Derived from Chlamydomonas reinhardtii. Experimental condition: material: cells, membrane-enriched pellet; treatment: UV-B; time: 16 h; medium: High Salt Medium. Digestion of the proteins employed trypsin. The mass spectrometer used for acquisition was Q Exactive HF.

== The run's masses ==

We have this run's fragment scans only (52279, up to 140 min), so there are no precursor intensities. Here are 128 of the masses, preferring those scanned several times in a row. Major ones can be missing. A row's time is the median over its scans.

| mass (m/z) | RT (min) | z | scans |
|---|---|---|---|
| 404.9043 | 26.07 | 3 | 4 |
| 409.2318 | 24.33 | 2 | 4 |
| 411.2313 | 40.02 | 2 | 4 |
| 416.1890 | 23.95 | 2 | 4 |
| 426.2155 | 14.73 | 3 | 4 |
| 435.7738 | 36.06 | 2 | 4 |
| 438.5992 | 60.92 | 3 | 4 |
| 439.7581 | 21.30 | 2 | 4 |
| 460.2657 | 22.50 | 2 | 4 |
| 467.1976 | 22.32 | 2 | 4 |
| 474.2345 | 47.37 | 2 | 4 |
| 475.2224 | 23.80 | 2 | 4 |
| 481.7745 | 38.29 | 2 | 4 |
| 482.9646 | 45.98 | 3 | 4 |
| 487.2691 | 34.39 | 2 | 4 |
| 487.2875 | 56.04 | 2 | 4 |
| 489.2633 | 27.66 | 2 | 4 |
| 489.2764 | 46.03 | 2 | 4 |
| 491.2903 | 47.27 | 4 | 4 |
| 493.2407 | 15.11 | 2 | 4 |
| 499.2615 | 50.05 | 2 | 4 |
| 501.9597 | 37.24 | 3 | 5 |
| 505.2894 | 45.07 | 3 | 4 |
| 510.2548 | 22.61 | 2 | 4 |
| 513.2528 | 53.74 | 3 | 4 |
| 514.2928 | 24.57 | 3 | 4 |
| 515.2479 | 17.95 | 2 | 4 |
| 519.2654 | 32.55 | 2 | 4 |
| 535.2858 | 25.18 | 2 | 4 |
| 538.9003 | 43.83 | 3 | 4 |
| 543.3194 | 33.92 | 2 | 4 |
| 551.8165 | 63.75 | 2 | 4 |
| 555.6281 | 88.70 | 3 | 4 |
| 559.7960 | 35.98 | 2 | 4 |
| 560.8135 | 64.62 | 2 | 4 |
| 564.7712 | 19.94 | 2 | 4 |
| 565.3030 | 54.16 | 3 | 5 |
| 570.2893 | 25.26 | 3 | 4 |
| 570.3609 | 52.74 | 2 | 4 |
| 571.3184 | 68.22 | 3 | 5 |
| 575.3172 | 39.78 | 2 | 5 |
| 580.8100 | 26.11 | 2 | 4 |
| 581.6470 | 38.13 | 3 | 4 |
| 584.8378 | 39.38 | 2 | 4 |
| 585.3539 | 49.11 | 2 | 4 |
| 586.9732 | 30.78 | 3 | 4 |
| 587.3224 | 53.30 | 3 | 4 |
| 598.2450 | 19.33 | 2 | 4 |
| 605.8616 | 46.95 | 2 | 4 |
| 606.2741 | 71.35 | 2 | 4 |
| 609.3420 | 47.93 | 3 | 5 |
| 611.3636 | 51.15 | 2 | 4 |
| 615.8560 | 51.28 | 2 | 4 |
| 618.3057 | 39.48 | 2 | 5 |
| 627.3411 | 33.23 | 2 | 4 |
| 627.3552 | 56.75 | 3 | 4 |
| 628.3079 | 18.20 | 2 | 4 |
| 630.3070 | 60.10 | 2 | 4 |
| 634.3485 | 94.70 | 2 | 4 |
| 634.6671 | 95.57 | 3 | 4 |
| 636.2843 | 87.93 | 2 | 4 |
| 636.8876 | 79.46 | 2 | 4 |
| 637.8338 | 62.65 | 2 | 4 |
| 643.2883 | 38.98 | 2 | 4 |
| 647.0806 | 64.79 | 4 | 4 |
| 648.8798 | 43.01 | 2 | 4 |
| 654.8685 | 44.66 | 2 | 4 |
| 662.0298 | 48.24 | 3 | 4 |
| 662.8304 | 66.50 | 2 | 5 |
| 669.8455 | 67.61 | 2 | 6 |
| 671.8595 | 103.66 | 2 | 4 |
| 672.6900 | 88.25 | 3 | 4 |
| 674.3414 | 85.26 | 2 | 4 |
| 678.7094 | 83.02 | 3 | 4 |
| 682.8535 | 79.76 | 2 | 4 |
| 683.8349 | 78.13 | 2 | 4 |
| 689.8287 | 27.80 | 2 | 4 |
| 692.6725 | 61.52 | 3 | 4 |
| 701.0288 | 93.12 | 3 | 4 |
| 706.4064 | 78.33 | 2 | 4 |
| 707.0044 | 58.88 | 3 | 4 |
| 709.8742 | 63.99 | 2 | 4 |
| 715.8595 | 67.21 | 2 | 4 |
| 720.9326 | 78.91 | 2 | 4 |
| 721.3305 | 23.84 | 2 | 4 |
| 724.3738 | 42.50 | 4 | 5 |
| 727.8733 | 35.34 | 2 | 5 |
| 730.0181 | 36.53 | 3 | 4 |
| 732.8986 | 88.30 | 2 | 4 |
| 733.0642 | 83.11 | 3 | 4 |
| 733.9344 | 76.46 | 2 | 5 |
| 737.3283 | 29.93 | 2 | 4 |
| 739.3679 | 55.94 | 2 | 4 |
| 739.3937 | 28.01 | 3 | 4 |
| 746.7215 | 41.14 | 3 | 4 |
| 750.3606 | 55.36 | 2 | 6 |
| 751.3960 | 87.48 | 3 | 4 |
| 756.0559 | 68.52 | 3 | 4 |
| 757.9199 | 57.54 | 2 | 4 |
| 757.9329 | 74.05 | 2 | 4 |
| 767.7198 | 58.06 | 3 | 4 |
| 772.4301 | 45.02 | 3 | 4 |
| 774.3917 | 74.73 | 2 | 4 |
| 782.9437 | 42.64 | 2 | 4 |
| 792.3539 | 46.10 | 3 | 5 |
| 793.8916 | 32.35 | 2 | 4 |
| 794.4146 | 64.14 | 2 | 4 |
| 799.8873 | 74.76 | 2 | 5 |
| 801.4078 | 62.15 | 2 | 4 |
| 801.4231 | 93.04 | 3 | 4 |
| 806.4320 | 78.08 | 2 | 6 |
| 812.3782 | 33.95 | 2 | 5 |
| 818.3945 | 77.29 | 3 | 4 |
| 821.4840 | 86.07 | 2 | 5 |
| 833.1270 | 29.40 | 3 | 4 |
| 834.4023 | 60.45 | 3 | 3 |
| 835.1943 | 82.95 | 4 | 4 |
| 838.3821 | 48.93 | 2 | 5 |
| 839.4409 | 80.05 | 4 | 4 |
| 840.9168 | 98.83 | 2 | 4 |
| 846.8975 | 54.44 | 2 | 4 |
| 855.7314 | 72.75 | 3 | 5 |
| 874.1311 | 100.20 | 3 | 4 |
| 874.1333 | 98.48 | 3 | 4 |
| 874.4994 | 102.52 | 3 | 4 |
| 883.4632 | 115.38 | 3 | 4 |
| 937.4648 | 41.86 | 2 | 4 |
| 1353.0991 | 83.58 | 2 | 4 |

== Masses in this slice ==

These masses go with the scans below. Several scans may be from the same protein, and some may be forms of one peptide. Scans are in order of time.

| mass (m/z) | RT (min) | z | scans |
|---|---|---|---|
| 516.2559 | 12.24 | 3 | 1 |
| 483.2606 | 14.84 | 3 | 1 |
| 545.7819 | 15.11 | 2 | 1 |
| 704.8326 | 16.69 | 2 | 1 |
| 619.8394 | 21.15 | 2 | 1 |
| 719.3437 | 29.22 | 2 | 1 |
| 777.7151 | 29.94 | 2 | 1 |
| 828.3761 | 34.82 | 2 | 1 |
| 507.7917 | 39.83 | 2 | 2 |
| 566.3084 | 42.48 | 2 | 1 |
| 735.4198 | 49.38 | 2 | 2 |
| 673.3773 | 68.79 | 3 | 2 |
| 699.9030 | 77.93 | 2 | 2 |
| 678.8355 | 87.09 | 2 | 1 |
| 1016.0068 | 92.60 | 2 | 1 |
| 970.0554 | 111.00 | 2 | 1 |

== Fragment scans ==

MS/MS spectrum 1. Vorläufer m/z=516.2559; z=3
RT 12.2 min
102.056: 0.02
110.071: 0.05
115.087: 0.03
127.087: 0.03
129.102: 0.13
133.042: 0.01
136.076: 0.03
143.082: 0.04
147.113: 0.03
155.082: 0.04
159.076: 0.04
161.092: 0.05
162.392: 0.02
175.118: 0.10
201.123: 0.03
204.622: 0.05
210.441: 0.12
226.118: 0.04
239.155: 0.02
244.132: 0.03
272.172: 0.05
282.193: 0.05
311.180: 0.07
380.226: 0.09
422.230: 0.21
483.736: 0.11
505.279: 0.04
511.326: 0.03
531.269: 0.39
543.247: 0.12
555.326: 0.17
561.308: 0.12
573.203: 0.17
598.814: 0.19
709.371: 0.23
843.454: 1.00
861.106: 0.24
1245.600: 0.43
Call: TSISAEDPSKPC[Carbamidomethyl]VR
Chance of being right: 0.90
Also possible: none
Protein: NADPH--hemoprotein reductase (CHLRE_01g039350v5, A0A2K3E7B7)
Fragment matches: immonium E 102.056, immonium C(cam) 133.042, SA internal 159.076, a(2) 161.092, y(1) 175.118, SI internal 201.123, y(7)^2 422.230, y(4) 531.269, y(7) 843.454, y(11) 1245.600

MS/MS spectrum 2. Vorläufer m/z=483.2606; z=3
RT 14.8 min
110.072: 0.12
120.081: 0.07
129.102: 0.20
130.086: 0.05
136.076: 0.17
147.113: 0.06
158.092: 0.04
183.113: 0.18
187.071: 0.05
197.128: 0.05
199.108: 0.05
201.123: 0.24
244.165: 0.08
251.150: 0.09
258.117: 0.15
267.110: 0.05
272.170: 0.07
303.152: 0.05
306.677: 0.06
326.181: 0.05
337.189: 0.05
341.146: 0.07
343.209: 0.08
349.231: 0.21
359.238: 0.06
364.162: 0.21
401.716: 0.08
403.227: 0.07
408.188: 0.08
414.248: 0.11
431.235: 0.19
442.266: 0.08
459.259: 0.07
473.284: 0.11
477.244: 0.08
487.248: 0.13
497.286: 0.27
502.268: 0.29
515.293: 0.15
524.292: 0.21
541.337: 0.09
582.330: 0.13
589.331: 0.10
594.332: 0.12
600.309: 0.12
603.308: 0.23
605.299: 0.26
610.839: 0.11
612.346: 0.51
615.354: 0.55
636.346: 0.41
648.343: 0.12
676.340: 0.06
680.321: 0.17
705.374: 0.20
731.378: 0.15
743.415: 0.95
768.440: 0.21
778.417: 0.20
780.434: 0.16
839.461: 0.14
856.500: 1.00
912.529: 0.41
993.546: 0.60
Call: EVPEHLQLAQQR
Chance of being right: 0.99
Also possible: none
Protein: Uncharacterized protein (CHLRE_03g151000v5, A8J2N4)
Fragment matches: immonium H 110.072, y(1)-NH3 158.092, a(2) 201.123, PEH internal 364.162, y(3) 431.235, PEHL internal 477.244, y(8)^2 497.286, y(4) 502.268, PEHLQ internal 605.299, y(5) 615.354, y(6) 743.415, y(7)-NH3 839.461, y(7) 856.500, y(8) 993.546

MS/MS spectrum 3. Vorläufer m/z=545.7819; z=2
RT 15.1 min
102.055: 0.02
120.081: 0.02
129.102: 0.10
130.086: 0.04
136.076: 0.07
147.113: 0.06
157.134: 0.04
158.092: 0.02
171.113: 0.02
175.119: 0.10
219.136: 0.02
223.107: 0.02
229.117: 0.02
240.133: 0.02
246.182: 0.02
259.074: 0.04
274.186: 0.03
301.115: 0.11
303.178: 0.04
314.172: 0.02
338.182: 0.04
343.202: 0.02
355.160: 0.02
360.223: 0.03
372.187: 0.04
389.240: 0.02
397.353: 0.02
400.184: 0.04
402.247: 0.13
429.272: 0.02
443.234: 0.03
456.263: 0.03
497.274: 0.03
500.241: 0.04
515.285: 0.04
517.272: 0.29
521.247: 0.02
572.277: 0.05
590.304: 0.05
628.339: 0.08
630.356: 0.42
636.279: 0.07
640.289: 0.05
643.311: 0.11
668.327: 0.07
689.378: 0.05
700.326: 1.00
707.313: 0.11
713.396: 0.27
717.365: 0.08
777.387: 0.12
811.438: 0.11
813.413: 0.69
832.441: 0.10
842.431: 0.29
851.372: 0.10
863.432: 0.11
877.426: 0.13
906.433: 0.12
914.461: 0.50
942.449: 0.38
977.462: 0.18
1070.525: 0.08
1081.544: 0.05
Call: LAEM[Oxidation]LDVQR
Chance of being right: 0.99
Also possible: none
Protein: poly(A)-specific ribonuclease (CHLRE_03g157300v5, A0A2K3DW42)
Fragment matches: immonium E 102.055, a(2) 157.134, y(1)-NH3 158.092, y(1) 175.119, y(2) 303.178, b(3) 314.172, y(3) 402.247, y(4)-NH3 500.241, y(4) 517.272, y(5) 630.356, y(6)-CH4SO 713.396, y(6) 777.387, y(7)-CH4SO 842.431, y(7) 906.433, y(8) 977.462

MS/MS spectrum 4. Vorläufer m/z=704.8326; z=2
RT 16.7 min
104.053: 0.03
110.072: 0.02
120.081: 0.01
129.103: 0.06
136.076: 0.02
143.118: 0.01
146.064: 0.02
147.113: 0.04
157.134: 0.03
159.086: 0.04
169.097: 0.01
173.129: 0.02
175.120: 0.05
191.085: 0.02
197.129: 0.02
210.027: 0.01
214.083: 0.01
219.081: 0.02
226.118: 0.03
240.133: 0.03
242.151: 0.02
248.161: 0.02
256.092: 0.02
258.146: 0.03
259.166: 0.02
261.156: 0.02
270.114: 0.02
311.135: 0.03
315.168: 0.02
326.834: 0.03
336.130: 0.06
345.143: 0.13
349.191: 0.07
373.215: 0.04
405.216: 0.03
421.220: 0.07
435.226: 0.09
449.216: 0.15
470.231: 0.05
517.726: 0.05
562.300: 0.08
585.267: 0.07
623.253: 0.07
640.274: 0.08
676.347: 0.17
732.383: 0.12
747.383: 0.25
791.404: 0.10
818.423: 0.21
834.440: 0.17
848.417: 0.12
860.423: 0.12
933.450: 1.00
Call: MSSGIDAANNVAMK
Chance of being right: 0.99
Also possible: none
Protein: Coatomer subunit gamma (CHLRE_06g310750v5, A0A2K3DRN1)
Fragment matches: immonium M 104.053, y(1)-H2O 129.103, y(1) 147.113, a(2) 191.085, b(2) 219.081, SGI-H2O internal 240.133, SGI internal 258.146, y(3) 349.191, y(5) 562.300, y(6) 676.347, y(7) 747.383, y(8) 818.423, y(9) 933.450

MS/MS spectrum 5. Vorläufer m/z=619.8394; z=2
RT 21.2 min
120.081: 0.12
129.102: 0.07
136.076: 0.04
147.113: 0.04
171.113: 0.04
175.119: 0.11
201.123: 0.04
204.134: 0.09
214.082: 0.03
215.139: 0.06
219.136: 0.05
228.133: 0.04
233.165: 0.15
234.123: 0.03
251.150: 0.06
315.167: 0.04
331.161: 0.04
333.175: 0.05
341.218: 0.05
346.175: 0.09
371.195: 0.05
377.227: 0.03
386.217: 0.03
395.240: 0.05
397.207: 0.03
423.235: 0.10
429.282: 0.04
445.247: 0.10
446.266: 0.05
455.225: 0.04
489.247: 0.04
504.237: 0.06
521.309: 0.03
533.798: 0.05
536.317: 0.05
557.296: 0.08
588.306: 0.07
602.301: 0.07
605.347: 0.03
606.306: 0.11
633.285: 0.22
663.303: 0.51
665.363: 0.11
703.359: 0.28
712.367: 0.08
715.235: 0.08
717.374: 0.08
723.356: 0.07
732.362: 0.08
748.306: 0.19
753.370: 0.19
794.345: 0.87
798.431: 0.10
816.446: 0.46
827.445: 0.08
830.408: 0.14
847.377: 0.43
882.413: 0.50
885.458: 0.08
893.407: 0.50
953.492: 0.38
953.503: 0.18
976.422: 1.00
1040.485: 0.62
Call: ATLHLEQLEGK
Chance of being right: 0.99
Also possible: none
Protein: Coatomer subunit gamma (CHLRE_06g310750v5, A0A2K3DRN1)
Fragment matches: y(1)-H2O 129.102, y(1) 147.113, y(2) 204.134, y(3)-H2O 315.167, y(3) 333.175, a(4) 395.240, b(7)^2 397.207, b(4) 423.235, b(8)-NH3^2 445.247, y(4) 446.266, y(9)^2 533.798, b(5) 536.317, y(5)-NH3 557.296, b(6) 665.363, y(6) 703.359, y(7)-H2O 798.431, y(7) 816.446, y(8) 953.503
Looks chimeric with: FLEVDEEAER [z=2] - y(1) 175.119, y(4) 504.237, y(5) 633.285, y(6) 748.306, y(7) 847.377, y(8) 976.422

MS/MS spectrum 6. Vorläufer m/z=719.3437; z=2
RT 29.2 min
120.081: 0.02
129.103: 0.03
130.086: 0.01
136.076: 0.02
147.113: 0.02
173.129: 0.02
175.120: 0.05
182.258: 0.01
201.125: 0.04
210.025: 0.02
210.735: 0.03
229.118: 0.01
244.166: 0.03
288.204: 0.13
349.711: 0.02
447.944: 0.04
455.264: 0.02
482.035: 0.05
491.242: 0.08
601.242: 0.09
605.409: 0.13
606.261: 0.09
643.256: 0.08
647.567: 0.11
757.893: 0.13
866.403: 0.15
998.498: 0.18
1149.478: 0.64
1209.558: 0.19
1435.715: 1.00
Call: EVSQQFLDGGMAR
Chance of being right: 0.90
Also possible: none
Protein: Uncharacterized protein (CHLRE_16g695050v5, A0A2K3CS97)
Fragment matches: immonium F 120.081, y(1) 175.120, a(2) 201.125, b(2) 229.118, y(5) 491.242, y(6) 606.261, y(8) 866.403, y(11) 1209.558

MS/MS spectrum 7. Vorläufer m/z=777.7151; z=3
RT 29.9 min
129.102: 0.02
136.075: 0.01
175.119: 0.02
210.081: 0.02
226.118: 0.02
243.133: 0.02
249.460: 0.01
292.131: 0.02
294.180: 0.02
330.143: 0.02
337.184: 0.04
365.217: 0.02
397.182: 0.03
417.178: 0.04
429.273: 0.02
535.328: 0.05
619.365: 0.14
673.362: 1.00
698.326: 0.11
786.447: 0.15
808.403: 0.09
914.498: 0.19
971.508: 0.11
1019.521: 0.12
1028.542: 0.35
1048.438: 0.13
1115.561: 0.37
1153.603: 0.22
Call: AAGSGALGMPGASSTSGGGALPAASATR
Chance of being right: 0.90
Also possible: none
Protein: Coatomer subunit gamma (CHLRE_06g310750v5, A0A2K3DRN1)
Fragment matches: y(1) 175.119, PGA internal 226.118, y(7)^2 337.184, b(6)-H2O 397.182, y(7) 673.362, b(9)-H2O 698.326, y(8) 786.447, y(19)^2 808.403, y(10) 914.498, y(11) 971.508, y(12) 1028.542, y(13) 1115.561

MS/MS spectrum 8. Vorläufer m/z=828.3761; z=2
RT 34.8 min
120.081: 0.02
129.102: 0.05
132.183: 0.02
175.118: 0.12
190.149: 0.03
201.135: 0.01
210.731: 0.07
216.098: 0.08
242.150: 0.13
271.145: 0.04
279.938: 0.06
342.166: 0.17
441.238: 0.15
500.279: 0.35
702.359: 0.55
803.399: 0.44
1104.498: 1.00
Call: AGLM[Oxidation]YADDTPVEAMR
Chance of being right: 0.90
Also possible: none
Protein: glutamate--tRNA ligase (CHLRE_11g467547v5, A8JF35)
Fragment matches: y(1) 175.118, b(3) 242.150, y(6) 702.359, y(7) 803.399, y(10) 1104.498

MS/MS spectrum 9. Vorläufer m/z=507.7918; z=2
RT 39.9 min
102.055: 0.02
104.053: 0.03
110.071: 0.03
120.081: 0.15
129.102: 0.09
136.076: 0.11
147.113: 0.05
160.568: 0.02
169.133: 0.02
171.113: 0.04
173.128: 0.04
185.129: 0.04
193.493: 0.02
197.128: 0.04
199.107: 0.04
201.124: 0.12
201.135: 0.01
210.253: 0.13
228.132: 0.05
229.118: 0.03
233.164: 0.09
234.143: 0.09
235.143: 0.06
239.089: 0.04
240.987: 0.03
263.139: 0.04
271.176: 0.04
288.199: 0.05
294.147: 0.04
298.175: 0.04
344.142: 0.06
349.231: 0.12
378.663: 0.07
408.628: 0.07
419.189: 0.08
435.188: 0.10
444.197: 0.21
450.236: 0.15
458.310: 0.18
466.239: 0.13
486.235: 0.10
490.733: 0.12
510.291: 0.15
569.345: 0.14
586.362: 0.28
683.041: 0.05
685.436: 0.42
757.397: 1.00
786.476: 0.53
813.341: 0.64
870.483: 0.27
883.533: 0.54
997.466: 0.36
Call: MPTVQGILR
Chance of being right: 0.99
Also possible: none
Protein: glutamate--tRNA ligase (CHLRE_11g467547v5, A8JF35)
Fragment matches: immonium M 104.053, y(2)-NH3 271.176, y(2) 288.199, PTV internal 298.175, y(4) 458.310, y(5)-NH3 569.345, y(5) 586.362, y(6) 685.436, y(7) 786.476, y(8) 883.533

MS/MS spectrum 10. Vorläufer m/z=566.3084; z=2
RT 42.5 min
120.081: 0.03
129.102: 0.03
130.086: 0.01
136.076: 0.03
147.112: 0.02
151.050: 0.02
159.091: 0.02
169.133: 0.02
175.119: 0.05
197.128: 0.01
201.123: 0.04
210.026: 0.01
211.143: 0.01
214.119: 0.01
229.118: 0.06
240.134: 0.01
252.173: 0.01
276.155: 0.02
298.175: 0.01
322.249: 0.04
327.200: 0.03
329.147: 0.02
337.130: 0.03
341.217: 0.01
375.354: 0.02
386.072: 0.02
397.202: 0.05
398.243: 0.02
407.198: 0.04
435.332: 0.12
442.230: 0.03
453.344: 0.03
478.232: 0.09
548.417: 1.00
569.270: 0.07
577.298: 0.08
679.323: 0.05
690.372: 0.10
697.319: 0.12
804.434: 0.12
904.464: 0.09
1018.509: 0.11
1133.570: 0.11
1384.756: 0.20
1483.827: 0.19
Call: LDVNLVAMEK
Chance of being right: 0.99
Also possible: none
Protein: Coatomer subunit gamma (CHLRE_06g310750v5, A0A2K3DRN1)
Fragment matches: y(1)-H2O 129.102, y(1)-NH3 130.086, y(1) 147.112, a(2) 201.123, b(2) 229.118, y(2) 276.155, VNL internal 327.200, DVN internal 329.147, y(3) 407.198, b(4) 442.230, y(4) 478.232, y(5) 577.298, y(6) 690.372, y(7) 804.434, y(9) 1018.509

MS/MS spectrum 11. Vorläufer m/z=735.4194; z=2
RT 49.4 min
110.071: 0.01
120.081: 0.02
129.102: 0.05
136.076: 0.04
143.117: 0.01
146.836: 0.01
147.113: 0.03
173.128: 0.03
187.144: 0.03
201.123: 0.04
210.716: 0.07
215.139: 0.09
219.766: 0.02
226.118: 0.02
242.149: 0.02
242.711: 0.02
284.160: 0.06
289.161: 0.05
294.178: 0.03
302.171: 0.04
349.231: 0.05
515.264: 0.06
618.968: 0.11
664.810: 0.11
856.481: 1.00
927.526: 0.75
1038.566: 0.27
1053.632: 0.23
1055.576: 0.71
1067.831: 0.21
Call: SLTIQAPTAEAVLR
Chance of being right: 0.90
Also possible: none
Protein: YchJ-like middle NTF2-like domain-containing protein (CHLRE_03g196350v5, A8IWS1)
Fragment matches: a(2) 173.128, LT-CO internal 187.144, b(2) 201.123, LT internal 215.139, IQ internal 242.149, b(3)-H2O 284.160, b(3) 302.171, y(8) 856.481, y(9) 927.526, y(10)-NH3 1038.566, y(10) 1055.576

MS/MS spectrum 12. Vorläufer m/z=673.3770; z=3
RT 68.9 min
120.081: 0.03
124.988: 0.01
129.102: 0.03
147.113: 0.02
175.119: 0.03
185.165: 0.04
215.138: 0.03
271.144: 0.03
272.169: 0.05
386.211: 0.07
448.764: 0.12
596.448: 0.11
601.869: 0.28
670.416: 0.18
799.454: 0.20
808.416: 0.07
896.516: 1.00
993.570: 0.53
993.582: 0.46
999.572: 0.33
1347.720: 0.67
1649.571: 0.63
Call: VLLTLEDGPSPPEVVTVPR
Chance of being right: 0.90
Also possible: none
Protein: glutamate--tRNA ligase (CHLRE_11g467547v5, A8JF35)
Fragment matches: y(1) 175.119, a(2) 185.165, LT internal 215.138, y(2) 272.169, y(8)^2 448.764, y(6) 670.416, y(7) 799.454, y(8) 896.516, y(9) 993.570

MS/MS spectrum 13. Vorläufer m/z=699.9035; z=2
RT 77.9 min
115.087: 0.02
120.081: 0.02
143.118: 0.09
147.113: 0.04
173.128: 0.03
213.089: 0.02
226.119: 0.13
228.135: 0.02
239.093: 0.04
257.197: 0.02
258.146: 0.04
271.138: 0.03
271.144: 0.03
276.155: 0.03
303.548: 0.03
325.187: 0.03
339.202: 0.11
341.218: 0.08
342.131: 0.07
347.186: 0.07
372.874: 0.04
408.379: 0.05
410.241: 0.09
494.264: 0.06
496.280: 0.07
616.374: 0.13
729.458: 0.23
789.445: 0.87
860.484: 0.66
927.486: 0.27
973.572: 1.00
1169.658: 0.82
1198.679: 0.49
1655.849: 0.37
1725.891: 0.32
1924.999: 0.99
Call: SIPQLAPLGEVFK
Chance of being right: 0.90
Also possible: none
Protein: Coatomer subunit gamma (CHLRE_06g310750v5, A0A2K3DRN1)
Fragment matches: immonium F 120.081, y(1) 147.113, a(2) 173.128, PQ internal 226.119, IPQ internal 339.202, PQLA internal 410.241, y(7) 789.445, y(8) 860.484, y(9) 973.572, y(11) 1198.679

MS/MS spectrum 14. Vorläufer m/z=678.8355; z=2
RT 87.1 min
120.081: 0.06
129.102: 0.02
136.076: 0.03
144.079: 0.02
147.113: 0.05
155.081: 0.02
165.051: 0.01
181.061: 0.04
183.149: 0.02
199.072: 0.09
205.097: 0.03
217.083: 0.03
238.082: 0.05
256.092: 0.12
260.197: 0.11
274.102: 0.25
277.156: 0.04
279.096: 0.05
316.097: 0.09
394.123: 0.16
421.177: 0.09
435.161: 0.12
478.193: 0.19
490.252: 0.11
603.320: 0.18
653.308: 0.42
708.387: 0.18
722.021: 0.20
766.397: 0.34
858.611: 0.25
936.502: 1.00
Call: [Formyl]-STGFGLIYDDLK
Chance of being right: 0.90
Also possible: none
Protein: 40S ribosomal protein S24 (CHLRE_10g456200v5, A8I0I1)
Fragment matches: immonium F 120.081, y(1)-H2O 129.102, immonium Y 136.076, y(1) 147.113, b(2)-H2O 199.072, GF internal 205.097, b(2) 217.083, b(3)-H2O 256.092, y(2) 260.197, b(3) 274.102, IY internal 277.156, YD internal 279.096, YDD internal 394.123, b(4) 421.177, b(5) 478.193, y(4) 490.252, y(5) 653.308, y(6) 766.397, y(8) 936.502

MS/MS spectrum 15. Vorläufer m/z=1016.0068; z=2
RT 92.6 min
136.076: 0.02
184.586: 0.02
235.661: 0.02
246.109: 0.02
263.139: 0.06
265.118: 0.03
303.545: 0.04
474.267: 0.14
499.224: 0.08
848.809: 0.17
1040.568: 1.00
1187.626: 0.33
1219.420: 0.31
Call: LTYTSDYFPQLLDLGER
Chance of being right: 0.60
Also possible: none
Protein: glutamate--tRNA ligase (CHLRE_11g467547v5, A8JF35), if the peptide is right
Fragment matches: immonium Y 136.076, TY internal 265.118, y(4) 474.267, y(9) 1040.568, y(10) 1187.626

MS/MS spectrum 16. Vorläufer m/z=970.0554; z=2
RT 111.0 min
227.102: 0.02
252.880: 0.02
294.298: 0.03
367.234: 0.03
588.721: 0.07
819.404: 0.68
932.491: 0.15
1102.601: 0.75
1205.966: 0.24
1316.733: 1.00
Call: LGLPELTLGIIPGFGGTQR
Chance of being right: 0.60
Also possible: none
Protein: Uncharacterized protein (CHLRE_16g695050v5, A0A2K3CS97), if the peptide is right
Fragment matches: PE internal 227.102, y(8) 819.404, y(9) 932.491, y(11) 1102.601, y(13) 1316.733

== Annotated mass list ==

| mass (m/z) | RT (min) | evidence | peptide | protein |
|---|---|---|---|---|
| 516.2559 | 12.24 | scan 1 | TSISAEDPSKPC[Carbamidomethyl]VR | NADPH--hemoprotein reductase (A0A2K3E7B7) |
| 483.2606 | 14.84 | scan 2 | EVPEHLQLAQQR | Uncharacterized protein (A8J2N4) |
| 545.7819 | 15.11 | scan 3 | LAEM[Oxidation]LDVQR | poly(A)-specific ribonuclease (A0A2K3DW42) |
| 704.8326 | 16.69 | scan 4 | MSSGIDAANNVAMK | Coatomer subunit gamma (A0A2K3DRN1) |
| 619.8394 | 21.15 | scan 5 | ATLHLEQLEGK | Coatomer subunit gamma (A0A2K3DRN1) |
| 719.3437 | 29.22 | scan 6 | EVSQQFLDGGMAR | Uncharacterized protein (A0A2K3CS97) |
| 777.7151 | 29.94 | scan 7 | AAGSGALGMPGASSTSGGGALPAASATR | Coatomer subunit gamma (A0A2K3DRN1) |
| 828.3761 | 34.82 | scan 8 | AGLM[Oxidation]YADDTPVEAMR | glutamate--tRNA ligase (A8JF35) |
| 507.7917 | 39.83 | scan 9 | MPTVQGILR | glutamate--tRNA ligase (A8JF35) |
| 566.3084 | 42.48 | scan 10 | LDVNLVAMEK | Coatomer subunit gamma (A0A2K3DRN1) |
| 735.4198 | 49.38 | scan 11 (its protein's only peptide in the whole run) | SLTIQAPTAEAVLR | YchJ-like middle NTF2-like domain-containing protein (A8IWS1) (rests on one peptide) |
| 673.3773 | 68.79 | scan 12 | VLLTLEDGPSPPEVVTVPR | glutamate--tRNA ligase (A8JF35) |
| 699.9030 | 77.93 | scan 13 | SIPQLAPLGEVFK | Coatomer subunit gamma (A0A2K3DRN1) |
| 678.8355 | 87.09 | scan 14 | [Formyl]-STGFGLIYDDLK | 40S ribosomal protein S24 (A8I0I1) |
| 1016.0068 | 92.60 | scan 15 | LTYTSDYFPQLLDLGER (uncertain) | glutamate--tRNA ligase (A8JF35), if the peptide is right |
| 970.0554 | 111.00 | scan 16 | LGLPELTLGIIPGFGGTQR (uncertain) | Uncharacterized protein (A0A2K3CS97), if the peptide is right |

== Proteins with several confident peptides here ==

- Scans 4, 5, 7, 10 and 13: 5 peptides of Coatomer subunit gamma (CHLRE_06g310750v5, A0A2K3DRN1). These scans cover residues 543-553, 564-573, 601-628, 641-653 and 865-878 of its 899 residues.
- Scans 8, 9 and 12: 3 peptides of glutamate--tRNA ligase (CHLRE_11g467547v5, A8JF35). These scans cover residues 322-336, 497-505 and 558-576 of its 763 residues. Scan 15 may belong here too.